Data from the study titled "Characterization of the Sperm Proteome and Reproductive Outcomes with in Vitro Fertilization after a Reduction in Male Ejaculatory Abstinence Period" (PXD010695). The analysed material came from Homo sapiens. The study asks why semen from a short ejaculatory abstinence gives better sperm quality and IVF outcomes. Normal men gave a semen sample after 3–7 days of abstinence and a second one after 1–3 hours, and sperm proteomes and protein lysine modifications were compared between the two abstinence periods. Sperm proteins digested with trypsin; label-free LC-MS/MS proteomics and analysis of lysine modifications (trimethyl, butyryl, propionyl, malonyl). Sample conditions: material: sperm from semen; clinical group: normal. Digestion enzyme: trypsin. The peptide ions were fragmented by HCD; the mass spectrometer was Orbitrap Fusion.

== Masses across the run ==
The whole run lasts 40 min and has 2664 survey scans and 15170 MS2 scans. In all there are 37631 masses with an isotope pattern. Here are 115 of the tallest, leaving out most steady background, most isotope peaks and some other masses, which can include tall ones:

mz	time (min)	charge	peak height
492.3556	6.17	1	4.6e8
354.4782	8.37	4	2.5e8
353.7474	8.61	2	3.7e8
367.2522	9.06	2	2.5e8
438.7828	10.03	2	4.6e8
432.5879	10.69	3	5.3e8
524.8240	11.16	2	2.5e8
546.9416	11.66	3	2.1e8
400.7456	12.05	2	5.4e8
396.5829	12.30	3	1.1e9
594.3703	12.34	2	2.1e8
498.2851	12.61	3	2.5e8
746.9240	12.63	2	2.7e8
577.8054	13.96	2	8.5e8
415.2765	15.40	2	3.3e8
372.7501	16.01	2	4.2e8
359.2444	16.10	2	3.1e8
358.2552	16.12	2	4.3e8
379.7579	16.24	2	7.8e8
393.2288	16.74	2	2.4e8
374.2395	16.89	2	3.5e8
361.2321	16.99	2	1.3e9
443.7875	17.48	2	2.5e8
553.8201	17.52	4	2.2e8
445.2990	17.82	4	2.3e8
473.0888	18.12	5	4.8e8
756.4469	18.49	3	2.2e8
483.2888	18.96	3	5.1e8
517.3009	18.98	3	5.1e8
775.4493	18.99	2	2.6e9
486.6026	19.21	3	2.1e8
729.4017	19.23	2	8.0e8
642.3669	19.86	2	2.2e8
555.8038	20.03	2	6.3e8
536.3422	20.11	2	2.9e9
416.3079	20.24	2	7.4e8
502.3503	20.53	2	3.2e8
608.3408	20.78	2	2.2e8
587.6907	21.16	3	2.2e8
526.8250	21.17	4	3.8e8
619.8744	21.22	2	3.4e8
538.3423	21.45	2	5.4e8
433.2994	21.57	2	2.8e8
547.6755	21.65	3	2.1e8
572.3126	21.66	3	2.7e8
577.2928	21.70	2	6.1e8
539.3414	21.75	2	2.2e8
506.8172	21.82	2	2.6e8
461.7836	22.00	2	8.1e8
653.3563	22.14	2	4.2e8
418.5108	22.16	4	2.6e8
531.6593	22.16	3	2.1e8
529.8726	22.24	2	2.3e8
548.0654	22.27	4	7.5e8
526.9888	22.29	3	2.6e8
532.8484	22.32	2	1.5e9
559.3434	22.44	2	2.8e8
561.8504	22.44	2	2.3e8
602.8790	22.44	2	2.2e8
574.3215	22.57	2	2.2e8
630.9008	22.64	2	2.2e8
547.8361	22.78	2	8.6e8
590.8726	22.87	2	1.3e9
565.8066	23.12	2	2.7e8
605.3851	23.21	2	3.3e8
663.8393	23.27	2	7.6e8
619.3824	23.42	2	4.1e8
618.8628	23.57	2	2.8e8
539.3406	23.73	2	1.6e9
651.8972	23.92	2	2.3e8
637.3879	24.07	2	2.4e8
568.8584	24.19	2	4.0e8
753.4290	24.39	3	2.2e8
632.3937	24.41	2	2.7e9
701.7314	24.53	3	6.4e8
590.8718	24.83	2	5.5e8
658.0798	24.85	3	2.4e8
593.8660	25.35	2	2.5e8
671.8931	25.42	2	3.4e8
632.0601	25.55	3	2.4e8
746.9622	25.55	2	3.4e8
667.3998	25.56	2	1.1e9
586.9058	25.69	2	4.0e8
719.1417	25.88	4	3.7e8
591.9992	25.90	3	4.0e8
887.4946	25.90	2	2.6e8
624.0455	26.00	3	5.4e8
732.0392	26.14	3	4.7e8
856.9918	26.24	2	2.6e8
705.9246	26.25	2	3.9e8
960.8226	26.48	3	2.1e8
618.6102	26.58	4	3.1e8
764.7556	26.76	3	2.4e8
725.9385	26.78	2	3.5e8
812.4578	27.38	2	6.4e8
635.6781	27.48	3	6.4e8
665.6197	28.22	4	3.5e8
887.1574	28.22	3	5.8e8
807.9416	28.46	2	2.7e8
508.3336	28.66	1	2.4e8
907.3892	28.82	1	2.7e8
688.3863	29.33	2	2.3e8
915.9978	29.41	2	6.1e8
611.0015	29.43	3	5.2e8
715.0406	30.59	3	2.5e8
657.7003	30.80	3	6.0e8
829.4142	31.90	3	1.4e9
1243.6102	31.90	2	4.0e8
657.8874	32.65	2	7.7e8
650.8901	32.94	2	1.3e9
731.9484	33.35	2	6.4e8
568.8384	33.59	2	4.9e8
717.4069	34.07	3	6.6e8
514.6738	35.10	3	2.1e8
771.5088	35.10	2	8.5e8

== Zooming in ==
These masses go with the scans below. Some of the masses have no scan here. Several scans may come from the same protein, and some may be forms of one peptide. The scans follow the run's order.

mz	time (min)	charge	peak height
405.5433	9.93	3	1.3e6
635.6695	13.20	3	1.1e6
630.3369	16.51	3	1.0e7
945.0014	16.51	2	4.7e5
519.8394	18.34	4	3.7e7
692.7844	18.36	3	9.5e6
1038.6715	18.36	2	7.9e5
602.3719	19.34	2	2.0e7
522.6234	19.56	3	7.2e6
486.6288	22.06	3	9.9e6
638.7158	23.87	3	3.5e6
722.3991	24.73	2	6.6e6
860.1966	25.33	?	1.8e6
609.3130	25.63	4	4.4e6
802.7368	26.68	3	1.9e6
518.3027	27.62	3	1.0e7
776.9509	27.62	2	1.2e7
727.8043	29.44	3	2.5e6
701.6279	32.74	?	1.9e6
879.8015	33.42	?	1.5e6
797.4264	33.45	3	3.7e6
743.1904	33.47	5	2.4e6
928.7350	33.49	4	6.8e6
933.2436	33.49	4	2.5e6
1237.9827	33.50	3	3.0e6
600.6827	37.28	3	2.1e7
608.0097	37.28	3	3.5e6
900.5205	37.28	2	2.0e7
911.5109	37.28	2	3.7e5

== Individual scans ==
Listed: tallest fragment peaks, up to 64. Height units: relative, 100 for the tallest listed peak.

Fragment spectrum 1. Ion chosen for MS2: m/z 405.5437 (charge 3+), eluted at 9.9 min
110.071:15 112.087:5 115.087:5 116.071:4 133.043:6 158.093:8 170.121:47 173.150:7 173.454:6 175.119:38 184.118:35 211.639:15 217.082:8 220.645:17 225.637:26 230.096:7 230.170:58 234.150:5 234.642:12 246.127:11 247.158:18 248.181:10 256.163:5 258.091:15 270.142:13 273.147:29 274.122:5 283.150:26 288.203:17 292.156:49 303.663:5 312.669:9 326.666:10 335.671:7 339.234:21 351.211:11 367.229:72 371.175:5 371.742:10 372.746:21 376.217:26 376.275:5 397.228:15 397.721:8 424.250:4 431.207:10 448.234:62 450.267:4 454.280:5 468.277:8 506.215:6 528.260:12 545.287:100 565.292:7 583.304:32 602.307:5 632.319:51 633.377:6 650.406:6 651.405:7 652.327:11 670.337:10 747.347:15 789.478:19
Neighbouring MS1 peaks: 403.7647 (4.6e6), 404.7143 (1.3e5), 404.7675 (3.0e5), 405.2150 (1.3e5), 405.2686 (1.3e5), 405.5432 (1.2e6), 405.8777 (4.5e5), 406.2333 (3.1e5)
Fragment assignments: 175.12 [y1 +R], 288.20 [y2 +L], 448.23 [y3 +C(cam)], 545.29 [y4 +P], 273.15 [y4^2], 632.32 [y5 +S], 747.35 [y6 +D], 367.23 [b1 +(tmt)-H], 184.12 [b1^2], 468.28 [b2 +T], 234.64 [b2^2], 583.30 [b3 +D], 292.16 [b3^2], 670.34 [b4 +S], 335.67 [b4^2], 158.09 [y1-NH3], 431.21 [y3-NH3], 528.26 [y4-NH3], 450.27 [b2-H2O], 225.64 [b2-H2O^2], 565.29 [b3-H2O], 283.15 [b3-H2O^2], 652.33 [b4-H2O], 326.67 [b4-H2O^2], 339.23 [a1], 217.08 [int(TD)], 230.10 [int(PC(cam)-CO)], 246.13 [int(C(cam)L-CO)], 258.09 [int(PC(cam))], 274.12 [int(C(cam)L)], 371.18 [int(PC(cam)L)], 110.07 [imm H], 112.09 [imm R-NH3], 133.04 [imm C(cam)], 230.17 [whole tag]
Candidates, best first:
  (tmt)-HTDSPC(cam)LR	99%

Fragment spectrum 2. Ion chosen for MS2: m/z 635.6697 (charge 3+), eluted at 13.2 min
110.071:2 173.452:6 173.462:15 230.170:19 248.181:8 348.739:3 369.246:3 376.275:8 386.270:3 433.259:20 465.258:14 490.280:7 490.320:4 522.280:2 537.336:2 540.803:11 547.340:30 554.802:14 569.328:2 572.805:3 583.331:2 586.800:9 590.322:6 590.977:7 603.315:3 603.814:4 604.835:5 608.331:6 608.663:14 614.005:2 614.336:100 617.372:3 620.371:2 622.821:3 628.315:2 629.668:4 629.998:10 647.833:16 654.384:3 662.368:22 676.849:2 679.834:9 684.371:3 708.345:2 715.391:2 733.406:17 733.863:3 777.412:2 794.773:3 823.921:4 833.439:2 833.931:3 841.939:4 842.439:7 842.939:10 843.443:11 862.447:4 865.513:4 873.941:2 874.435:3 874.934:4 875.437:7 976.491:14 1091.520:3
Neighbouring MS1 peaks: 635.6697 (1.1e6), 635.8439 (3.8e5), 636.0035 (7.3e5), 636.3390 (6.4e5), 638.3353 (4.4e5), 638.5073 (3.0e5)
Fragment assignments: 376.28 [y1 +K(tmt)], 490.32 [y2 +N], 547.34 [y3 +G], 662.37 [y4 +D], 733.41 [y5 +A], 862.45 [y6 +E], 976.49 [y7 +N], 1091.52 [y8 +D], 386.27 [b1 +(tmt)-R], 465.26 [b6^2], 522.28 [b7^2 +N], 586.80 [b8^2 +E], 679.83 [b10^2 +AD], 708.35 [b11^2 +G], 715.39 [y5-H2O], 537.34 [b3-NH3], 684.37 [b4-NH3], 865.51 [b6-CH4SO], 614.34 [p-CH4SO^3], 629.67 [p-H2O^3], 630.00 [p-NH3^3], 230.17 [whole tag]
Candidates, best first:
  (tmt)-RPAM(ox)LDNEADGNK(tmt)	99%

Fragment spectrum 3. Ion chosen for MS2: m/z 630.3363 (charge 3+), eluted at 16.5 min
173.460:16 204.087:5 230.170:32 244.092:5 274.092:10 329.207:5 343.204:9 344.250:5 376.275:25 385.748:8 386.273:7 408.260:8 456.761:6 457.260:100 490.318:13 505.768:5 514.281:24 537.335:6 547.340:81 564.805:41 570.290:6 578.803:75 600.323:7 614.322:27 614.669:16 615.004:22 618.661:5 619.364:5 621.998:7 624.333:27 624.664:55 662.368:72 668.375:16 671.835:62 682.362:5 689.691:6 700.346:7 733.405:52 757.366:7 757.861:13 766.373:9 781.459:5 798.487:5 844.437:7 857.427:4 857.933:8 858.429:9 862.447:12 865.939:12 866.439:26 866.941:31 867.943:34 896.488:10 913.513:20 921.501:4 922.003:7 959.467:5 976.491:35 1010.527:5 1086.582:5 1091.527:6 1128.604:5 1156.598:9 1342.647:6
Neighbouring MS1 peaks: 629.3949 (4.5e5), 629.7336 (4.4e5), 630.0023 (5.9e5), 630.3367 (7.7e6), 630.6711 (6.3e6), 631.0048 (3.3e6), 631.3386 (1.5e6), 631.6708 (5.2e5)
Relative to scan 2, the neutral mass is about 16.00 Da lighter. Shared peaks include that scan's y1, y2, y3, y4, y5, y6, y7 and y8. Shifted by that mass, divided by the ion's charge: scan 2's b6^2 to 457.26, b7^2 to 514.28, b8^2 to 578.80, b10^2 to 671.84, b11^2 to 700.35.
Fragment assignments: 376.28 [y1 +K(tmt)], 490.32 [y2 +N], 547.34 [y3 +G], 662.37 [y4 +D], 733.41 [y5 +A], 862.45 [y6 +E], 976.49 [y7 +N], 1091.53 [y8 +D], 386.27 [b1 +(tmt)-R], 343.20 [b4^2 +PAM], 798.49 [b5 +L], 913.51 [b6 +D], 457.26 [b6^2], 514.28 [b7^2 +N], 1156.60 [b8 +E], 578.80 [b8^2], 614.32 [b9^2 +A], 671.84 [b10^2 +D], 700.35 [b11^2 +G], 757.37 [b12^2 +N], 844.44 [y6-H2O], 959.47 [y7-NH3], 537.34 [b3-NH3], 668.38 [b4-NH3], 781.46 [b5-NH3], 896.49 [b6-NH3], 1010.53 [b7-NH3], 505.77 [b7-NH3^2], 570.29 [b8-NH3^2], 1128.60 [a8], 624.33 [p-H2O^3], 624.66 [p-NH3^3], 244.09 [int(NE)], 230.17 [whole tag]
Candidates, best first:
  (tmt)-RPAMLDNEADGNK(tmt)	99%

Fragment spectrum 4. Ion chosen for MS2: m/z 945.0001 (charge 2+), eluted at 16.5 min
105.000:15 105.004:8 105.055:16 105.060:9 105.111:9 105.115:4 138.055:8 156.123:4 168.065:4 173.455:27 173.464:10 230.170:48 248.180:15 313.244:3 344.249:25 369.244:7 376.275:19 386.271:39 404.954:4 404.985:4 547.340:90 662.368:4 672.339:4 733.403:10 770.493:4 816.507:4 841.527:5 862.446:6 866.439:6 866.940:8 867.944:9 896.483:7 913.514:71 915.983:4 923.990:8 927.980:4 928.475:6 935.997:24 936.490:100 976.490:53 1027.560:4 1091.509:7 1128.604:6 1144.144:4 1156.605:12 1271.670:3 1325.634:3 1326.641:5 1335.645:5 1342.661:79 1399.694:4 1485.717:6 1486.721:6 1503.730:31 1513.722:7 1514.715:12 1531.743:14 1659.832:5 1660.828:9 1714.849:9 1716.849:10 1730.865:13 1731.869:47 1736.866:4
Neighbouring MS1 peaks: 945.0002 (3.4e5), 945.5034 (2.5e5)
Same neutral mass as scan 3, at another charge and at about the same time. Recurring here: scan 3's b8, y1, y3, y4, y5, y6, y7 and y8.
Fragment assignments: 376.28 [y1 +K(tmt)], 547.34 [y3 +GN], 662.37 [y4 +D], 733.40 [y5 +A], 862.45 [y6 +E], 976.49 [y7 +N], 1091.51 [y8 +D], 1335.65 [y10 +ML], 1503.73 [y12 +PA], 386.27 [b1 +(tmt)-R], 913.51 [b6], 1027.56 [b7 +N], 1156.61 [b8 +E], 1342.66 [b10 +AD], 1399.69 [b11 +G], 1513.72 [b12 +N], 1485.72 [y12-H2O], 896.48 [b6-NH3], 1325.63 [b10-NH3], 1128.60 [a8], 936.00 [p-H2O^2], 936.49 [p-NH3^2], 230.17 [whole tag], 1326.64 [b10-NH3 isotope], 1486.72 [y12-H2O isotope], 1514.72 [b12 isotope]
Candidates, best first:
  (tmt)-RPAMLDNEADGNK(tmt)	99%

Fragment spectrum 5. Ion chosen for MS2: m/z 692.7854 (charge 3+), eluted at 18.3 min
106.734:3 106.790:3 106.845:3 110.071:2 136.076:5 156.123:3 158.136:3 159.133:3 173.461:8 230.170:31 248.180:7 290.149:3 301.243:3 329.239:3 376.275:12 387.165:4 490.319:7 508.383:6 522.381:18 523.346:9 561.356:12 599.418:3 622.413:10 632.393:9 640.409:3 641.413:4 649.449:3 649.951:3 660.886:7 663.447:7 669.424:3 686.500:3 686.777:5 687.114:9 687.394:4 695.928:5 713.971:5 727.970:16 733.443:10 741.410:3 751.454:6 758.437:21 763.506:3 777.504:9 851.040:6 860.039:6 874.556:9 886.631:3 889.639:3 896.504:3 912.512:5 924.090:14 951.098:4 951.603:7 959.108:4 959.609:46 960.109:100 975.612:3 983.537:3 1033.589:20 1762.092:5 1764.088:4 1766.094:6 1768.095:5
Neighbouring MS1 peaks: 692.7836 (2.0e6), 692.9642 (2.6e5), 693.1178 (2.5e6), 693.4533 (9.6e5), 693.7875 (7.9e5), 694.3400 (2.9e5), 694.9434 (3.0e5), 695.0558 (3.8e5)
Fragment assignments: 376.28 [y1 +K(tmt)], 523.35 [y2 +F], 622.41 [y3 +V], 751.45 [y4 +E], 1033.59 [y7 +PGQ], 695.93 [y8^2 +K(tmt)], 874.56 [y9^2 +K(tmt)], 329.24 [b1 +(tmt)-V], 686.50 [b2 +K(tmt)], 522.38 [b3^2 +K(tmt)], 599.42 [b5^2 +PG], 663.45 [b6^2 +Q], 727.97 [b7^2 +E], 777.50 [b8^2 +V], 851.04 [b9^2 +F], 733.44 [y4-H2O], 301.24 [a1], 686.78 [p-H2O^3], 687.11 [p-NH3^3], 230.17 [whole tag]
Candidates, best first:
  (tmt)-VK(tmt)K(tmt)PGQEVFK(tmt)	99%

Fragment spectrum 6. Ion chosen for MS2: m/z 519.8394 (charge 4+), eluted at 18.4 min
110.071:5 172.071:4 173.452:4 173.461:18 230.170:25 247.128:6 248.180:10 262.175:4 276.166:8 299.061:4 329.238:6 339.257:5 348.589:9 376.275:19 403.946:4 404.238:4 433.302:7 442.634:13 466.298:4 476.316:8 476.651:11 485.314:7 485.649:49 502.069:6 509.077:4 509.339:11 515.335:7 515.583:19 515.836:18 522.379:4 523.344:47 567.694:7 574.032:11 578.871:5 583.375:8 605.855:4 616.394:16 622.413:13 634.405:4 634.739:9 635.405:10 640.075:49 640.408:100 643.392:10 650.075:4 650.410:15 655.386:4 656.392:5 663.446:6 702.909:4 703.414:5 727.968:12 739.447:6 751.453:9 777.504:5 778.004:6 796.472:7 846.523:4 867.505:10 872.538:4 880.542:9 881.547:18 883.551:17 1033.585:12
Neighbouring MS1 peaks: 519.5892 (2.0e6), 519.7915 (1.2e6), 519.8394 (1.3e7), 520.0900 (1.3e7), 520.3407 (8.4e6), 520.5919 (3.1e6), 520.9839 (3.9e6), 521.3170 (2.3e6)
The same neutral mass as scan 5, at another charge and at about the same time. Shared peaks include scan 5's b6^2, b7^2, b8^2, y1, y2, y3, y4 and y7.
Fragment assignments: 376.28 [y1 +K(tmt)], 523.34 [y2 +F], 262.18 [y2^2], 622.41 [y3 +V], 751.45 [y4 +E], 1033.59 [y7 +PGQ], 583.38 [y9^3 +K(tmt)K(tmt)], 329.24 [b1 +(tmt)-V], 522.38 [b3^2 +K(tmt)K(tmt)], 348.59 [b3^3], 663.45 [b6^2 +PGQ], 442.63 [b6^3], 727.97 [b7^2 +E], 485.65 [b7^3], 777.50 [b8^2 +V], 567.69 [b9^3 +F], 515.34 [p-H2O^4], 515.58 [p-NH3^4], 230.17 [whole tag], 515.84 [p-NH3^4 isotope], 778.00 [b8^2 isotope]
Candidates, best first:
  (tmt)-VK(tmt)K(tmt)PGQEVFK(tmt)	99%

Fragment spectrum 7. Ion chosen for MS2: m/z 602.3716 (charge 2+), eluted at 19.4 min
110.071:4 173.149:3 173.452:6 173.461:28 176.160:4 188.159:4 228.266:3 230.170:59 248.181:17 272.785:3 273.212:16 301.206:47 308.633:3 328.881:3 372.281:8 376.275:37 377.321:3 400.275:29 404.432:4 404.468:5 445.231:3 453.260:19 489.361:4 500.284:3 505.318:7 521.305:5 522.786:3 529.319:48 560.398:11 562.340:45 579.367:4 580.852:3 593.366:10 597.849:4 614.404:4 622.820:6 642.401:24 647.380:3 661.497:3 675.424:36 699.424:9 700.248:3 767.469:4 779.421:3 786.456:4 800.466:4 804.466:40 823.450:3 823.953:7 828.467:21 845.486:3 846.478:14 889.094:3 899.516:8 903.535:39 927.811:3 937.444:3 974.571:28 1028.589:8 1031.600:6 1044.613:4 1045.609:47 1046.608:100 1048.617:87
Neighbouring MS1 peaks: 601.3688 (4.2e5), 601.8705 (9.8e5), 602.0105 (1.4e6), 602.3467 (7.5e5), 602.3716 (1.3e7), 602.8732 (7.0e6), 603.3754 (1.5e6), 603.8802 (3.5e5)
Fragment assignments: 376.28 [y1 +K(tmt)], 505.32 [y2 +E], 562.34 [y3 +G], 675.42 [y4 +L], 804.47 [y5 +E], 903.54 [y6 +V], 301.21 [b1 +(tmt)-A], 400.28 [b2 +V], 529.32 [b3 +E], 642.40 [b4 +L], 699.42 [b5 +G], 828.47 [b6 +E], 786.46 [y5-H2O], 273.21 [a1], 372.28 [a2], 614.40 [a4], 593.37 [p-H2O^2], 230.17 [whole tag]
Candidates, best first:
  (tmt)-AVELGEK(tmt)	99%

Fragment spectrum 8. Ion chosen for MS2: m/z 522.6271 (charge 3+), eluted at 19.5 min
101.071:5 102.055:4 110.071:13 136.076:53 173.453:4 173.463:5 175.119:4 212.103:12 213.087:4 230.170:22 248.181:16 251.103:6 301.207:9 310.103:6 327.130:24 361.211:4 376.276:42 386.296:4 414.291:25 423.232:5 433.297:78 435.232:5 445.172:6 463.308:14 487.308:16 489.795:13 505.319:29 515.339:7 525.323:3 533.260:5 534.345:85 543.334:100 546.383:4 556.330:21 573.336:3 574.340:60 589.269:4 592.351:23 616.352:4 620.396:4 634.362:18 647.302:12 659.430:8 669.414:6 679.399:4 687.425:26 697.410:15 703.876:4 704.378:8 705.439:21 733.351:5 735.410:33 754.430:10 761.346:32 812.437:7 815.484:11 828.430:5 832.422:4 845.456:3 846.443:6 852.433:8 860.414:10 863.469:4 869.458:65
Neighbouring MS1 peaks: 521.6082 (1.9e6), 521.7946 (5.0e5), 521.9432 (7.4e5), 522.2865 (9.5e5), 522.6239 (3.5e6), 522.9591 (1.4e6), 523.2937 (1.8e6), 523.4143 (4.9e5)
Fragment assignments: 376.28 [y1 +K(tmt)], 433.30 [y2 +G], 534.35 [y3 +T], 697.41 [y4 +Y], 812.44 [y5 +D], 301.21 [b1 +(tmt)-A], 414.29 [b2 +I], 543.33 [b3 +E], 754.43 [b5 +PN], 869.46 [b6 +D], 679.40 [y4-H2O], 525.32 [b3-H2O], 852.43 [b6-NH3], 386.30 [a2], 515.34 [a3], 212.10 [int(PN)], 327.13 [int(PND)], 102.06 [imm E], 136.08 [imm Y], 230.17 [whole tag]
Candidates, best first:
  (tmt)-AIEPNDYTGK(tmt)	99%

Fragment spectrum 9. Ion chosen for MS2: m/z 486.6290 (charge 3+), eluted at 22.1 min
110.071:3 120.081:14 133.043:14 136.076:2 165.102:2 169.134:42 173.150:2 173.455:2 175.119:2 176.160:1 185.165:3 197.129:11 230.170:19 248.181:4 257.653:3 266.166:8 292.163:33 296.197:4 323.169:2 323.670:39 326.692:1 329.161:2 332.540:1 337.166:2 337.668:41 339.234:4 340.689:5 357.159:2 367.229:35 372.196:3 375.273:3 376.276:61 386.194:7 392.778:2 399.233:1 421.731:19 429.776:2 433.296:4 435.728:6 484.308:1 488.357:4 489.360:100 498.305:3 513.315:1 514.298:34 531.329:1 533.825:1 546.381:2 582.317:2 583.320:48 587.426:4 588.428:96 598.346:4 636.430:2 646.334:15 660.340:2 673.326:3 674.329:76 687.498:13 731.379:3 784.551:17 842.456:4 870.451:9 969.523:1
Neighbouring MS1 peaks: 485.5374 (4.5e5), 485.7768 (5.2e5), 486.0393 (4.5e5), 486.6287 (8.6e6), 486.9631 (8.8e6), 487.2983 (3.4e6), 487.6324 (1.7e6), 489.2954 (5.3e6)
Fragment assignments: 376.28 [y1 +K(tmt)], 489.36 [y2 +L], 588.43 [y3 +V], 687.50 [y4 +V], 784.55 [y5 +P], 392.78 [y5^2], 367.23 [b1 +(tmt)-H], 514.30 [b2 +F], 257.65 [b2^2], 674.33 [b3 +C(cam)], 337.67 [b3^2], 386.19 [b4^2 +P], 870.45 [b5 +V], 435.73 [b5^2], 969.52 [b6 +V], 339.23 [a1], 646.33 [a3], 842.46 [a5], 169.13 [int(PV-CO)], 197.13 [int(PV)], 296.20 [int(PVV)], 357.16 [int(C(cam)PV)], 110.07 [imm H], 120.08 [imm F], 133.04 [imm C(cam)], 230.17 [whole tag]
Candidates, best first:
  (tmt)-HFC(cam)PVVLK(tmt)	99%

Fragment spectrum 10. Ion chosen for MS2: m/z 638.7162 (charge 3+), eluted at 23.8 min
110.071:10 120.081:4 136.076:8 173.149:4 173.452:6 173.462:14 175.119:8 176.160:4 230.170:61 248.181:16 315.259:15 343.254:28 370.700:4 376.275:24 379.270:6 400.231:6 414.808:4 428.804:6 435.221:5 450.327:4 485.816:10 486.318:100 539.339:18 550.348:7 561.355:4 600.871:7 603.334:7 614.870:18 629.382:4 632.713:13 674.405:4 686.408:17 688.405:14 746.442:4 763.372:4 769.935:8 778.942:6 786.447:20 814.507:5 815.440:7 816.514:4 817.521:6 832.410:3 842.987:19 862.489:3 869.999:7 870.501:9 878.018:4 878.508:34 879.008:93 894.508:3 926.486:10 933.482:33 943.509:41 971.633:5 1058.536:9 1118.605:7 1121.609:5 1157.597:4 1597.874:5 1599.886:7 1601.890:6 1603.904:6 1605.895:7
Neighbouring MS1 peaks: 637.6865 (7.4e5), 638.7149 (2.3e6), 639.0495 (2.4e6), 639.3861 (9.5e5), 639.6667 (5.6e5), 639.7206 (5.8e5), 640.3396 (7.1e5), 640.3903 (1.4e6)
Fragment assignments: 376.28 [y1 +K(tmt)], 539.34 [y2 +Y], 686.41 [y3 +F], 943.51 [y5 +QE], 1058.54 [y6 +D], 1157.60 [y7 +V], 786.45 [y9^2 +GK(tmt)], 343.25 [b1 +(tmt)-L], 379.27 [b3^2 +GK(tmt)], 428.80 [b4^2 +V], 971.63 [b5 +D], 486.32 [b5^2], 550.35 [b6^2 +Q], 614.87 [b7^2 +E], 688.41 [b8^2 +F], 769.94 [b9^2 +Y], 926.49 [y5-NH3], 315.26 [a1], 632.71 [p-H2O^3], 629.38 [int(GK(tmt)VD)], 120.08 [imm F], 136.08 [imm Y], 230.17 [whole tag]
Candidates, best first:
  (tmt)-LGK(tmt)VDQEFYK(tmt)	99%

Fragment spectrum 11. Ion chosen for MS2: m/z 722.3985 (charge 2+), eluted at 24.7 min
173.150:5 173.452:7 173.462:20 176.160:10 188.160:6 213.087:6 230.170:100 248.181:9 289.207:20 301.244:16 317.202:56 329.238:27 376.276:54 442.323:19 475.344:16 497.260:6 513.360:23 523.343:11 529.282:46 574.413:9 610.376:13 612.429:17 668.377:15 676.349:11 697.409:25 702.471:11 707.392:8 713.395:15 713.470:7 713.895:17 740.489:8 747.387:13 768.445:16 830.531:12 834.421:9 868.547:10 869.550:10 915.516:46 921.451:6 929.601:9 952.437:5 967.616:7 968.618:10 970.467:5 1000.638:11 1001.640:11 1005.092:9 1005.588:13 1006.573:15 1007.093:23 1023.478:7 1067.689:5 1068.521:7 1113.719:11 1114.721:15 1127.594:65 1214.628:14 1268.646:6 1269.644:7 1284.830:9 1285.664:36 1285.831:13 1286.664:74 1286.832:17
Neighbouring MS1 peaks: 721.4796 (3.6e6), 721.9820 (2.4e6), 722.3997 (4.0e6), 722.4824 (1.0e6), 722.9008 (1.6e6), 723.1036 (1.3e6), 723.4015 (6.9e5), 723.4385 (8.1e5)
Fragment assignments: 376.28 [y1 +K(tmt)], 523.34 [y2 +F], 610.38 [y3 +S], 697.41 [y4 +S], 768.45 [y5 +A], 915.52 [y6 +F], 1127.59 [y8 +PD], 317.20 [b1 +(tmt)-S], 529.28 [b3 +PD], 676.35 [b4 +F], 747.39 [b5 +A], 834.42 [b6 +S], 921.45 [b7 +S], 1068.52 [b8 +F], 289.21 [a1], 713.40 [p-H2O^2], 230.17 [whole tag], 713.90 [p-H2O^2 isotope]
Candidates, best first:
  (tmt)-SPDFASSFK(tmt)	99%
Probable co-eluting peptide: (tmt)-VLAVQQVVK(tmt) (2+), giving 442.32 [b2], 475.34 [y2], 513.36 [b3], 574.41 [y3], 612.43 [b4], 702.47 [y4], 740.49 [b5], 830.53 [y5], 868.55 [b6], 929.60 [y6], 967.62 [b7], 1000.64 [y7], 1113.72 [y8]

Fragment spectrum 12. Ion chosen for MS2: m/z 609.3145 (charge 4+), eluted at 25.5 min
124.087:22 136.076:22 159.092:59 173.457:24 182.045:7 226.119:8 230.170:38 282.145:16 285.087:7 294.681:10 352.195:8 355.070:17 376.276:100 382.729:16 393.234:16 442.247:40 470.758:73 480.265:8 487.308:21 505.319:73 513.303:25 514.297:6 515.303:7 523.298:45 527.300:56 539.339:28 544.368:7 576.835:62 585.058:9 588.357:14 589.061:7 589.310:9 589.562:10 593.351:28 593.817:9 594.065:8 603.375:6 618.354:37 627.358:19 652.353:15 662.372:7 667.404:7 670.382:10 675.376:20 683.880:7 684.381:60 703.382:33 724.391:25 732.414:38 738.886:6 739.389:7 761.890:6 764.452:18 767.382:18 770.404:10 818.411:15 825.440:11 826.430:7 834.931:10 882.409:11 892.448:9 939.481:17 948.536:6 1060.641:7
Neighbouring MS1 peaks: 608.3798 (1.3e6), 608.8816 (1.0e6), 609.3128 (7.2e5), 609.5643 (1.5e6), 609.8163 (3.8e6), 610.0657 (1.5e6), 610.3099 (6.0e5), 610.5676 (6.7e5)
Fragment assignments: 376.28 [y1 +K(tmt)], 539.34 [y2 +Y], 667.40 [y3 +Q], 764.45 [y4 +P], 382.73 [y4^2], 948.54 [y6 +PS], 523.30 [y7^2 +P], 480.27 [b2 +(tmt)-SY], 593.35 [b3 +L], 724.39 [b4 +M], 825.44 [b5 +T], 939.48 [b6 +N], 514.30 [y7-H2O^2], 593.82 [y9-NH3^2], 282.15 [int(PPS)], 136.08 [imm Y], 230.17 [whole tag]
Candidates, best first:
  (tmt)-SYLMTNYESAPPSPQYK(tmt)	98%

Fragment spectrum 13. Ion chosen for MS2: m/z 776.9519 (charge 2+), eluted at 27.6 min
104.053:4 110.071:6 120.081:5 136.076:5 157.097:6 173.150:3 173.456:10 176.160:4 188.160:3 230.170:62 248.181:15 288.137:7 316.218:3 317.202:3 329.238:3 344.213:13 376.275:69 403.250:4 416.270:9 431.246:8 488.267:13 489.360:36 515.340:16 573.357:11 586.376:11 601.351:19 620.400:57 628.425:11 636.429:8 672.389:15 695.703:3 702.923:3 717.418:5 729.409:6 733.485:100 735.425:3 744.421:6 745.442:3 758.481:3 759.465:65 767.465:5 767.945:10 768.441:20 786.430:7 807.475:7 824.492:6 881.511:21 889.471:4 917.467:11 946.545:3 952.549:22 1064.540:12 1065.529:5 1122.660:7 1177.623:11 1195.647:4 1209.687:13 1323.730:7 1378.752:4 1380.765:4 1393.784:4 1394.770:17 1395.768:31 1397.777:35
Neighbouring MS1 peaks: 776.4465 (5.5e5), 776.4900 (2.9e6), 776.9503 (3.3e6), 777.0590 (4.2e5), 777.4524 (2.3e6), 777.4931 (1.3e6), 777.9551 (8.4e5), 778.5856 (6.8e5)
Fragment assignments: 376.28 [y1 +K(tmt)], 489.36 [y2 +L], 636.43 [y3 +F], 767.47 [y4 +M], 824.49 [y5 +G], 881.51 [y6 +G], 952.55 [y7 +A], 1122.66 [y9 +GI], 1209.69 [y10 +S], 344.21 [b1 +(tmt)-N], 431.25 [b2 +S], 488.27 [b3 +G], 601.35 [b4 +I], 672.39 [b5 +A], 729.41 [b6 +G], 786.43 [b7 +G], 917.47 [b8 +M], 1064.54 [b9 +F], 1177.62 [b10 +L], 316.22 [a1], 403.25 [a2], 573.36 [a4], 889.47 [a8], 767.95 [p-H2O^2], 768.44 [p-NH3^2], 104.05 [imm M], 120.08 [imm F], 230.17 [whole tag]
Candidates, best first:
  (tmt)-NSGIAGGMFLK(tmt)	99%

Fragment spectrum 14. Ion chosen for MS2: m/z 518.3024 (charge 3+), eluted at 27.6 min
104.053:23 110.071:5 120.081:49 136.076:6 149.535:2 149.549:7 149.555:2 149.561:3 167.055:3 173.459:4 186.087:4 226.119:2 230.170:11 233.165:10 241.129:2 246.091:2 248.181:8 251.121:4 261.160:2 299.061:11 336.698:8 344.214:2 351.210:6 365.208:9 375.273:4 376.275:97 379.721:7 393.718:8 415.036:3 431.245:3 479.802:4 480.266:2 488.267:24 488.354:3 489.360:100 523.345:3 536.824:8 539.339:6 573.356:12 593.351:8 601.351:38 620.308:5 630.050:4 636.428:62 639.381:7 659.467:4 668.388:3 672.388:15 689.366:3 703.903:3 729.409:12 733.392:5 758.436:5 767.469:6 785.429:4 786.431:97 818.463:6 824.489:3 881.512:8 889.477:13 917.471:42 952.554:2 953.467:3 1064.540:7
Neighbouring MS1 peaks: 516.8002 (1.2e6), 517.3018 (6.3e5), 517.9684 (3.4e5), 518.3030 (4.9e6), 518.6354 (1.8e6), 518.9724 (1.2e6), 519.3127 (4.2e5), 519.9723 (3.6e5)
The same neutral mass as scan 13, in a different charge state and at about the same time. Recurring here: scan 13's b9, y1, y2, y3, y4, y5, y6 and y7.
Fragment assignments: 376.28 [y1 +K(tmt)], 489.36 [y2 +L], 636.43 [y3 +F], 767.47 [y4 +M], 824.49 [y5 +G], 881.51 [y6 +G], 952.55 [y7 +A], 344.21 [b1 +(tmt)-N], 431.25 [b2 +S], 488.27 [b3 +G], 601.35 [b4 +I], 672.39 [b5 +A], 729.41 [b6 +G], 786.43 [b7 +G], 917.47 [b8 +M], 1064.54 [b9 +F], 573.36 [a4], 758.44 [a7], 889.48 [a8], 186.09 [int(AGG)], 233.17 [int(FL-CO)], 246.09 [int(GGM)], 261.16 [int(FL)], 104.05 [imm M], 120.08 [imm F], 230.17 [whole tag]
Candidates, best first:
  (tmt)-NSGIAGGMFLK(tmt)	99%

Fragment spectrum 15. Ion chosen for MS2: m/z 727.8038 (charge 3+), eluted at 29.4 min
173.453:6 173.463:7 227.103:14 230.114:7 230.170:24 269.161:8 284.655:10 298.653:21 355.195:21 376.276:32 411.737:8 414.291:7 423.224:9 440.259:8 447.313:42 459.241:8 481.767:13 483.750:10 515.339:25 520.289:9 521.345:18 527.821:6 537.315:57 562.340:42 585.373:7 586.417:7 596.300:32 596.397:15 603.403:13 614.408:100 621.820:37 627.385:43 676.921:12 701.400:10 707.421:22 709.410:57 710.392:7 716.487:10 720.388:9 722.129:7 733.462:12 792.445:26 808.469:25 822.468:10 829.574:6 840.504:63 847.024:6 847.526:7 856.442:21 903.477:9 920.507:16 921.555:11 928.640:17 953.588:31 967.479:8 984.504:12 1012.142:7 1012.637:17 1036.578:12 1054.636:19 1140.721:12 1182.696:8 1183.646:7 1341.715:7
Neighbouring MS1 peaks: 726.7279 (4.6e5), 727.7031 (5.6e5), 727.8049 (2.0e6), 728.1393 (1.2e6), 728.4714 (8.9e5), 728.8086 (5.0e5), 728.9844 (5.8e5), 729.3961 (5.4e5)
Fragment assignments: 376.28 [y1 +K(tmt)], 603.40 [y3 +NI], 716.49 [y4 +I], 829.57 [y5 +I], 928.64 [y6 +V], 1140.72 [y8 +PD], 521.35 [b5^2], 627.39 [b7^2 +PD], 676.92 [b8^2 +V], 733.46 [b9^2 +I], 847.02 [b11^2 +IN], 722.13 [p-NH3^3], 230.17 [whole tag], 847.53 [b11^2 isotope]
Candidates, best first:
  (tmt)-NLNLK(tmt)PDVIINIK(tmt)	99%

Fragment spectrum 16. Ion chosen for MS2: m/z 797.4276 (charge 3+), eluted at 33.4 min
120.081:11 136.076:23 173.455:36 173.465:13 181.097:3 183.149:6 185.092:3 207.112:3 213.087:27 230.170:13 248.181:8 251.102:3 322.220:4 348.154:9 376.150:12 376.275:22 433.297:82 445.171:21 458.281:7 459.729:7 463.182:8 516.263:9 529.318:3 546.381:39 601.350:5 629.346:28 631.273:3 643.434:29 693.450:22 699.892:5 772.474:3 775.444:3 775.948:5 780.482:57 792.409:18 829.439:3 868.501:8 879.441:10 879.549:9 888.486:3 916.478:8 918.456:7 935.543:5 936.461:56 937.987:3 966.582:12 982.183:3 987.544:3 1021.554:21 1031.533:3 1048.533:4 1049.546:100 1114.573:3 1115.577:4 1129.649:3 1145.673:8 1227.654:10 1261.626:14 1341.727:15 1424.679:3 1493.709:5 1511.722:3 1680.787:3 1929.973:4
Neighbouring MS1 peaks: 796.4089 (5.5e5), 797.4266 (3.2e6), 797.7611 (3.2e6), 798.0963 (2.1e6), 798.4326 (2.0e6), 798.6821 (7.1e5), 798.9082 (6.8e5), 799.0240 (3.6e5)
Fragment assignments: 376.28 [y1 +K(tmt)], 433.30 [y2 +G], 546.38 [y3 +L], 693.45 [y4 +F], 780.48 [y5 +S], 879.55 [y6 +V], 966.58 [y7 +S], 1129.65 [y8 +Y], 1341.73 [y10 +PD], 516.26 [b3 +(tmt)-DGN], 629.35 [b4 +I], 792.41 [b5 +Y], 879.44 [b6 +S], 936.46 [b7 +G], 1049.55 [b8 +L], 1261.63 [b10 +PD], 1424.68 [b11 +Y], 1511.72 [b12 +S], 1227.65 [y9-NH3], 918.46 [b7-H2O], 1031.53 [b8-H2O], 1493.71 [b12-H2O], 1680.79 [b14-NH3], 601.35 [a4], 1021.55 [a8], 185.09 [int(PD-CO)], 213.09 [int(PD)], 251.10 [int(YS)], 376.15 [int(PDY)], 463.18 [int(PDYS)], 120.08 [imm F], 136.08 [imm Y], 230.17 [whole tag]
Candidates, best first:
  (tmt)-DGNIYSGLPDYSVSFLGK(tmt)	99%

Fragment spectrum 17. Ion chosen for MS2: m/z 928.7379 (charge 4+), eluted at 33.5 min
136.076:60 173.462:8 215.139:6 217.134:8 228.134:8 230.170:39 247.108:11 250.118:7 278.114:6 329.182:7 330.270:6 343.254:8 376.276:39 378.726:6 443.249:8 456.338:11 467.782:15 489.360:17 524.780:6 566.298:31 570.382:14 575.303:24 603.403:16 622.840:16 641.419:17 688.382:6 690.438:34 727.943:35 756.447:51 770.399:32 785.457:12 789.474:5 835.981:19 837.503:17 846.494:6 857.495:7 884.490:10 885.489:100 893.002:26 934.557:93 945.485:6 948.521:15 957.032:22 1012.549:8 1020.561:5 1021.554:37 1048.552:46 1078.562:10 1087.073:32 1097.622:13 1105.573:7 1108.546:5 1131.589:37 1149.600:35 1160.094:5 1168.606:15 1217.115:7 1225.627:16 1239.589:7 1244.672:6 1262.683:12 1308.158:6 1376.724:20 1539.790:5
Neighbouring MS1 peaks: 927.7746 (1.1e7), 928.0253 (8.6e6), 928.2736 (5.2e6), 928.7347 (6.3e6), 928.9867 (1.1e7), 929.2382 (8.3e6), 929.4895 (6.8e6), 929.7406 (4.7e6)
Fragment assignments: 376.28 [y1 +K(tmt)], 489.36 [y2 +L], 603.40 [y3 +N], 690.44 [y4 +S], 837.50 [y5 +F], 934.56 [y6 +P], 467.78 [y6^2], 1097.62 [y7 +Y], 727.94 [y8^2 +K(tmt)], 785.46 [y9^2 +D], 835.98 [y10^2 +T], 893.00 [y11^2 +N], 957.03 [y12^2 +Q], 1021.55 [y13^2 +E], 1087.07 [y14^2 +M], 1168.61 [y15^2 +Y], 1225.63 [y16^2 +N], 343.25 [b1 +(tmt)-L], 456.34 [b2 +L], 570.38 [b3 +N], 641.42 [b4 +A], 756.45 [b5 +D], 885.49 [b6 +E], 1048.55 [b7 +Y], 1149.60 [b8 +T], 1262.68 [b9 +L], 1376.72 [b10 +N], 1539.79 [b11 +Y], 1308.16 [b18^2], 884.49 [y11-NH3^2], 948.52 [y12-NH3^2], 1012.55 [y13-H2O^2], 1078.56 [y14-NH3^2], 1160.09 [y15-NH3^2], 1217.12 [y16-NH3^2], 1131.59 [b8-H2O], 1244.67 [b9-H2O], 857.50 [a6], 1020.56 [a7], 215.14 [int(TL)], 228.13 [int(LN)], 250.12 [int(NY-CO)], 278.11 [int(NY)], 329.18 [int(TLN)], 688.38 [int(NTDK(tmt))], 136.08 [imm Y], 230.17 [whole tag]
Candidates, best first:
  (tmt)-LLNADEYTLNYMEQNTDK(tmt)YPFSNLK(tmt)	99%

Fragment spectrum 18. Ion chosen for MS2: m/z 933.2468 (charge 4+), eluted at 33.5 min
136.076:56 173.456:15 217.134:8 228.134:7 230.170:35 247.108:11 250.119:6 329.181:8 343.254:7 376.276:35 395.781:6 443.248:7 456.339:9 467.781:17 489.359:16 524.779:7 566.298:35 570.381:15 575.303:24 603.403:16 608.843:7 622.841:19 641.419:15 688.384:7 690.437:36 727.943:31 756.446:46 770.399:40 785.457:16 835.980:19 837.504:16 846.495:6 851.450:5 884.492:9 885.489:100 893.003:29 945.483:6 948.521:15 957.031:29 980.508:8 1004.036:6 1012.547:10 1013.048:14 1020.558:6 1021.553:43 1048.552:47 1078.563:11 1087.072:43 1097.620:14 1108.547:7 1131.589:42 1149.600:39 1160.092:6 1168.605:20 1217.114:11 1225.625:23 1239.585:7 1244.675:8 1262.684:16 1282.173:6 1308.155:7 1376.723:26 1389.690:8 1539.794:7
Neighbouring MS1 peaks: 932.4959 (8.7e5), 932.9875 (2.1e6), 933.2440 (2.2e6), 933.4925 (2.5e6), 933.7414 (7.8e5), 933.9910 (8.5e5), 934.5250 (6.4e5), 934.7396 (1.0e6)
Fragment assignments: 376.28 [y1 +K(tmt)], 489.36 [y2 +L], 603.40 [y3 +N], 690.44 [y4 +S], 837.50 [y5 +F], 467.78 [y6^2 +P], 1097.62 [y7 +Y], 727.94 [y8^2 +K(tmt)], 785.46 [y9^2 +D], 835.98 [y10^2 +T], 893.00 [y11^2 +N], 957.03 [y12^2 +Q], 1021.55 [y13^2 +E], 343.25 [b1 +(tmt)-L], 456.34 [b2 +L], 570.38 [b3 +N], 641.42 [b4 +A], 756.45 [b5 +D], 885.49 [b6 +E], 1048.55 [b7 +Y], 1149.60 [b8 +T], 1262.68 [b9 +L], 1376.72 [b10 +N], 1539.79 [b11 +Y], 884.49 [y11-NH3^2], 948.52 [y12-NH3^2], 1012.55 [y13-H2O^2], 1013.05 [y13-NH3^2], 1131.59 [b8-H2O], 1244.68 [b9-H2O], 1020.56 [a7], 228.13 [int(LN)], 329.18 [int(TLN)], 688.38 [int(NTDK(tmt))], 136.08 [imm Y], 230.17 [whole tag]
Candidates, best first:
  (tmt)-LLNADEYTLNYM(ox)EQNTDK(tmt)YPFSNLK(tmt) at M+2	90%

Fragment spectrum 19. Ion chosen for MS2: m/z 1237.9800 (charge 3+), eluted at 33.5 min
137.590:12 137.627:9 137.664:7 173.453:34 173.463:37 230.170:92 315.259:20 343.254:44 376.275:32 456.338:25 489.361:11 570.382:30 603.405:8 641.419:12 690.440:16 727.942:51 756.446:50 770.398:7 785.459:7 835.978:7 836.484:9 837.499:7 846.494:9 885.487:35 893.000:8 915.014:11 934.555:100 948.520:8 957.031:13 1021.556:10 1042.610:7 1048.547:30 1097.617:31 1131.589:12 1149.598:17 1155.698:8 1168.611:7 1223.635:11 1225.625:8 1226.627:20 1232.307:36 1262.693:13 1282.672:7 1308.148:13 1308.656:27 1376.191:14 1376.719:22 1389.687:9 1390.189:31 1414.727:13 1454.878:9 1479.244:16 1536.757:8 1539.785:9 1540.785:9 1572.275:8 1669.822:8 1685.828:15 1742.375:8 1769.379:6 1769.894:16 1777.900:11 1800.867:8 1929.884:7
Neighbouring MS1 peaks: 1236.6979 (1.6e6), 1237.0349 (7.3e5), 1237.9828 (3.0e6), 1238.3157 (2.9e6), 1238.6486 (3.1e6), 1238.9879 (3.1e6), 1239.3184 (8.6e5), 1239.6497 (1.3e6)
The same neutral mass as scan 17, in a different charge state and at about the same time. Shared peaks include scan 17's y8^2, y9^2, y10^2, y11^2, y12^2, y13^2, y15^2 and y16^2.
Fragment assignments: 376.28 [y1 +K(tmt)], 489.36 [y2 +L], 603.41 [y3 +N], 690.44 [y4 +S], 837.50 [y5 +F], 934.56 [y6 +P], 1097.62 [y7 +Y], 1454.88 [y8 +K(tmt)], 727.94 [y8^2], 785.46 [y9^2 +D], 835.98 [y10^2 +T], 893.00 [y11^2 +N], 957.03 [y12^2 +Q], 1021.56 [y13^2 +E], 1168.61 [y15^2 +YM], 1225.63 [y16^2 +N], 343.25 [b1 +(tmt)-L], 456.34 [b2 +L], 570.38 [b3 +N], 641.42 [b4 +A], 756.45 [b5 +D], 885.49 [b6 +E], 1048.55 [b7 +Y], 1149.60 [b8 +T], 1262.69 [b9 +L], 1376.72 [b10 +N], 1539.79 [b11 +Y], 1308.15 [b18^2], 1389.69 [b19^2 +Y], 948.52 [y12-NH3^2], 1131.59 [b8-H2O], 315.26 [a1], 1232.31 [p-NH3^3], 230.17 [whole tag], 836.48 [y10^2 isotope], 1308.66 [b18^2 isotope], 1540.79 [b11 isotope]
Candidates, best first:
  (tmt)-LLNADEYTLNYMEQNTDK(tmt)YPFSNLK(tmt)	99%

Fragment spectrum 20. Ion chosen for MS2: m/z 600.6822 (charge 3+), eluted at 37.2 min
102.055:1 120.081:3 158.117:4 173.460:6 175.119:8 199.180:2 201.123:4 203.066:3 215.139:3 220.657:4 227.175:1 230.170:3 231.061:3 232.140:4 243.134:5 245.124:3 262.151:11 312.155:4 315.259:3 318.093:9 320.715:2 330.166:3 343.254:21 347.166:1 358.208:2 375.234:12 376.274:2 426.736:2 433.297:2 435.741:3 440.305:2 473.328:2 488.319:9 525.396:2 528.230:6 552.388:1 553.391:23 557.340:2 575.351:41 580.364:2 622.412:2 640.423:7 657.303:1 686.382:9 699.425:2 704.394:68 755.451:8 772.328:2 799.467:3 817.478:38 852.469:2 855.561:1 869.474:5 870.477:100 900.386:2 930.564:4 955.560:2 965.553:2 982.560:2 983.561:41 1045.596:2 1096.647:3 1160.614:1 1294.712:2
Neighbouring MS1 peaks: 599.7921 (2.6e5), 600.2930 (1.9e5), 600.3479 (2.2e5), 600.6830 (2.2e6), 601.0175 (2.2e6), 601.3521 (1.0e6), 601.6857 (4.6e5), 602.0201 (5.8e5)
Fragment assignments: 175.12 [y1 +R], 262.15 [y2 +S], 375.23 [y3 +L], 488.32 [y4 +L], 575.35 [y5 +S], 704.39 [y6 +E], 817.48 [y7 +L], 930.56 [y8 +L], 1045.60 [y9 +D], 1160.61 [y10 +D], 343.25 [b1 +(tmt)-L], 440.31 [b2 +P], 553.39 [b3 +L], 640.42 [b4 +S], 755.45 [b5 +D], 870.48 [b6 +D], 983.56 [b7 +L], 1096.65 [b8 +L], 245.12 [y2-NH3], 358.21 [y3-NH3], 557.34 [y5-H2O], 686.38 [y6-H2O], 799.47 [y7-H2O], 622.41 [b4-H2O], 852.47 [b6-H2O], 965.55 [b7-H2O], 1294.71 [b10-H2O], 315.26 [a1], 525.40 [a3], 955.56 [a7], 199.18 [int(LL-CO)], 201.12 [int(LS)], 203.07 [int(SD)], 215.14 [int(LE-CO)], 227.18 [int(LL)], 231.06 [int(DD)], 243.13 [int(LE)], 312.16 [int(LES-H2O)], 318.09 [int(SDD)], 330.17 [int(LES)], 528.23 [int(PLSDD)], 102.06 [imm E], 230.17 [whole tag]
Candidates, best first:
  (tmt)-LPLSDDLLESLLSR	99%

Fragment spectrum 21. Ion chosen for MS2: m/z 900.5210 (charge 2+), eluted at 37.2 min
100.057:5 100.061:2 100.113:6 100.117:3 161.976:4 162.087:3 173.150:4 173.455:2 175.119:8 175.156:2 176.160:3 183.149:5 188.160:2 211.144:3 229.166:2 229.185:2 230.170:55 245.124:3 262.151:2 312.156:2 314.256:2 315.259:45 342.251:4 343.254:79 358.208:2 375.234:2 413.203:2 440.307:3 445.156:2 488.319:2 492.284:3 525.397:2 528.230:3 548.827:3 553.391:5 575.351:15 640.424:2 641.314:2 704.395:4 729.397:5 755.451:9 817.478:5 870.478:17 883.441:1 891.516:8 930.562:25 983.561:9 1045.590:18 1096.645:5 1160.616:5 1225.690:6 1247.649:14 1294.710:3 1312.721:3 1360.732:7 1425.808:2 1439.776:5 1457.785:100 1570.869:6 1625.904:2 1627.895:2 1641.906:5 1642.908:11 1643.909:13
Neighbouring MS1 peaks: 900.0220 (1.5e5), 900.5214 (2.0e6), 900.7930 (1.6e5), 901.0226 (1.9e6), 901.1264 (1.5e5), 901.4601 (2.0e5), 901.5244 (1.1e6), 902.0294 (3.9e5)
Same neutral mass as scan 20, in a different charge state and at about the same time. The peaks in common include scan 20's y3, y4, y5, y6, y7, y8, y9 and y10.
Fragment assignments: 175.12 [y1 +R], 262.15 [y2 +S], 375.23 [y3 +L], 488.32 [y4 +L], 575.35 [y5 +S], 704.40 [y6 +E], 817.48 [y7 +L], 930.56 [y8 +L], 1045.59 [y9 +D], 1160.62 [y10 +D], 1247.65 [y11 +S], 1360.73 [y12 +L], 1457.79 [y13 +P], 729.40 [y13^2], 343.25 [b1 +(tmt)-L], 440.31 [b2 +P], 553.39 [b3 +L], 640.42 [b4 +S], 755.45 [b5 +D], 870.48 [b6 +D], 983.56 [b7 +L], 1096.65 [b8 +L], 1225.69 [b9 +E], 1312.72 [b10 +S], 1425.81 [b11 +L], 245.12 [y2-NH3], 358.21 [y3-NH3], 1439.78 [y13-H2O], 1294.71 [b10-H2O], 315.26 [a1], 525.40 [a3], 891.52 [p-H2O^2], 183.15 [int(PL-CO)], 211.14 [int(PL)], 413.20 [int(PLSD)], 528.23 [int(PLSDD)], 641.31 [int(PLSDDL)], 230.17 [whole tag]
Candidates, best first:
  (tmt)-LPLSDDLLESLLSR	99%

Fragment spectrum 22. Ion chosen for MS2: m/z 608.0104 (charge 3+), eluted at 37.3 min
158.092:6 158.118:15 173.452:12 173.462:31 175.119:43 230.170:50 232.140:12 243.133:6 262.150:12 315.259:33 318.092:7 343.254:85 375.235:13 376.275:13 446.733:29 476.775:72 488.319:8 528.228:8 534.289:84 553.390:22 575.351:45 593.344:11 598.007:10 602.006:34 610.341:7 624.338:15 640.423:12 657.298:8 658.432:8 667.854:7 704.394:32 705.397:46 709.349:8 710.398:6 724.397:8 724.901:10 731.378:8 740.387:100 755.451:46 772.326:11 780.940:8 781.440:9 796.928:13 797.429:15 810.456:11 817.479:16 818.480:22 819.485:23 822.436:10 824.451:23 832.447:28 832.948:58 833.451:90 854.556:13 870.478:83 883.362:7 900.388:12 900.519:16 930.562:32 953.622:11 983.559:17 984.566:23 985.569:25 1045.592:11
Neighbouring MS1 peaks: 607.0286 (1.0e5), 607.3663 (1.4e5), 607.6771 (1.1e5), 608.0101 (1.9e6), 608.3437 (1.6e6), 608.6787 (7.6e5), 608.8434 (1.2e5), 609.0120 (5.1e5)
Against scan 21, this peptide measures about 21.98 Da heavier. Shared peaks include scan 21's y1, y2, y3, y4, y5, y6, y7 and y8. Shifted by that mass, divided by the ion's charge: scan 21's y13^2 to 740.39.
Fragment assignments: 175.12 [y1 +R], 262.15 [y2 +S], 375.24 [y3 +L], 488.32 [y4 +L], 575.35 [y5 +S], 704.39 [y6 +E], 817.48 [y7 +L], 930.56 [y8 +L], 534.29 [y9^2 +D(na)], 740.39 [y13^2], 343.25 [b1 +(tmt)-L], 553.39 [b3 +PL], 640.42 [b4 +S], 755.45 [b5 +D], 158.09 [y1-NH3], 731.38 [y13-H2O^2], 315.26 [a1], 602.01 [p-H2O^3], 243.13 [int(LE)], 230.17 [whole tag]
Candidates, best first:
  (tmt)-LPLSDDLLESLLSR with a sodium ion in place of a proton (+21.982 Da); the site is not settled	90%

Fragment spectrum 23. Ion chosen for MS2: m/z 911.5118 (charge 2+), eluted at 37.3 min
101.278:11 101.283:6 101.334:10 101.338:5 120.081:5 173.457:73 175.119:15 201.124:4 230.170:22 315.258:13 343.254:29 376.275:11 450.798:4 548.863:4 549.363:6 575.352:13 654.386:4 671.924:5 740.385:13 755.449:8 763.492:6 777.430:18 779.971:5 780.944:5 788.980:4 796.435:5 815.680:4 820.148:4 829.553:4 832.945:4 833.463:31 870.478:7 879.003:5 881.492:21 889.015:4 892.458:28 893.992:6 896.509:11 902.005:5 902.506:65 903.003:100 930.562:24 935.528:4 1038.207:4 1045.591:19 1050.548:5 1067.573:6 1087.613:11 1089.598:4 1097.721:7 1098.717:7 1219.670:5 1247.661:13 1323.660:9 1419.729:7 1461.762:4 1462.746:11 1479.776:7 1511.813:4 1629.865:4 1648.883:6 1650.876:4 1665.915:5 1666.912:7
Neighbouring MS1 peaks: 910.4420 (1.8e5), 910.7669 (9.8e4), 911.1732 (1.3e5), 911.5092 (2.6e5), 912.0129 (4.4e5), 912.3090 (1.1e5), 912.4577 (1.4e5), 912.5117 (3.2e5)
Fragment assignments: 175.12 [y1 +R], 575.35 [y5], 930.56 [y8 +LLE], 1045.59 [y9 +D], 1479.78 [y13], 740.39 [y13^2], 343.25 [b1 +(tmt)-L], 777.43 [b5], 892.46 [b6 +D], 1247.66 [b9 +LLE], 1461.76 [y13-H2O], 1462.75 [y13-NH3], 315.26 [a1], 1219.67 [a9], 902.51 [p-H2O^2], 903.00 [p-NH3^2], 201.12 [int(LS)], 230.17 [whole tag]
Candidates, best first:
  (tmt)-LPLSDDLLESLLSR with a sodium ion in place of a proton (+21.982 Da); the site is not settled	40%

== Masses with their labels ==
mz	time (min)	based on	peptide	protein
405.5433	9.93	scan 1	(tmt)-HTDSPC(cam)LR	DNPEP
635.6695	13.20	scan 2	(tmt)-RPAM(ox)LDNEADGNK(tmt)	USP7
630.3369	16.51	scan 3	(tmt)-RPAMLDNEADGNK(tmt)	USP7
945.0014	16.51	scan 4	(tmt)-RPAMLDNEADGNK(tmt)	USP7
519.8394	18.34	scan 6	(tmt)-VK(tmt)K(tmt)PGQEVFK(tmt)	EFHC2
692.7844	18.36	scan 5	(tmt)-VK(tmt)K(tmt)PGQEVFK(tmt)	EFHC2
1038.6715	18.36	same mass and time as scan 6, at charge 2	(tmt)-VK(tmt)K(tmt)PGQEVFK(tmt)	EFHC2
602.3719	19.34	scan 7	(tmt)-AVELGEK(tmt)	USP7
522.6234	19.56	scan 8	(tmt)-AIEPNDYTGK(tmt)	GGCT
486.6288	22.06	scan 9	(tmt)-HFC(cam)PVVLK(tmt)	AK9
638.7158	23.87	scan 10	(tmt)-LGK(tmt)VDQEFYK(tmt)	EFHC2
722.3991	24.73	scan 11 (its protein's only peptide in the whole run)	(tmt)-SPDFASSFK(tmt)	CIB1 (rests on one peptide)
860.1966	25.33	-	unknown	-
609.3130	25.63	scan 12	(tmt)-SYLMTNYESAPPSPQYK(tmt)	GGCT
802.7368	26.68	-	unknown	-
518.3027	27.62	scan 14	(tmt)-NSGIAGGMFLK(tmt)	EFHC2
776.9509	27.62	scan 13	(tmt)-NSGIAGGMFLK(tmt)	EFHC2
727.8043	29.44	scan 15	(tmt)-NLNLK(tmt)PDVIINIK(tmt)	AK9
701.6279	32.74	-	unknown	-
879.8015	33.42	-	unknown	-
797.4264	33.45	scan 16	(tmt)-DGNIYSGLPDYSVSFLGK(tmt)	AK9
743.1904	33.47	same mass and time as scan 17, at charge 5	(tmt)-LLNADEYTLNYMEQNTDK(tmt)YPFSNLK(tmt)	EFHC2
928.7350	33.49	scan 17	(tmt)-LLNADEYTLNYMEQNTDK(tmt)YPFSNLK(tmt)	EFHC2
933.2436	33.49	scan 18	(tmt)-LLNADEYTLNYM(ox)EQNTDK(tmt)YPFSNLK(tmt) at M+2	EFHC2
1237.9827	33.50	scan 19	(tmt)-LLNADEYTLNYMEQNTDK(tmt)YPFSNLK(tmt)	EFHC2
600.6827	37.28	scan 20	(tmt)-LPLSDDLLESLLSR	EFHC2
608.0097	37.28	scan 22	(tmt)-LPLSDDLLESLLSR with a sodium ion in place of a proton (+21.982 Da); the site is not settled	EFHC2
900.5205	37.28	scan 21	(tmt)-LPLSDDLLESLLSR	EFHC2
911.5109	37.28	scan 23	(tmt)-LPLSDDLLESLLSR with a sodium ion in place of a proton (+21.982 Da) (unlocalised) (only a guess)	EFHC2, if the peptide is right

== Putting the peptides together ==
- Scans 2, 3, 4 and 7: 2 peptides of Ubiquitin carboxyl-terminal hydrolase 7 (USP7, Q93009). These scans cover residues 634-646 and 928-934 of its 1102 residues.
- Scans 5, 6, 10, 13, 14, 17, 18, 19, 20, 21 and 22: 5 peptides of EF-hand domain-containing family member C2 (EFHC2, Q5JST6). These scans cover residues 325-334, 473-483, 487-496, 523-547 and 668-681 of its 749 residues. Scan 23 may belong here too.
- Scans 8 and 12: 2 peptides of Gamma-glutamylcyclotransferase (GGCT, O75223). These scans cover residues 124-140 and 162-171 of its 188 residues.
- Scans 9, 15 and 16: 3 peptides of Adenylate kinase 9 (AK9, Q5TCS8). These scans cover residues 136-148, 345-362 and 934-941 of its 1911 residues.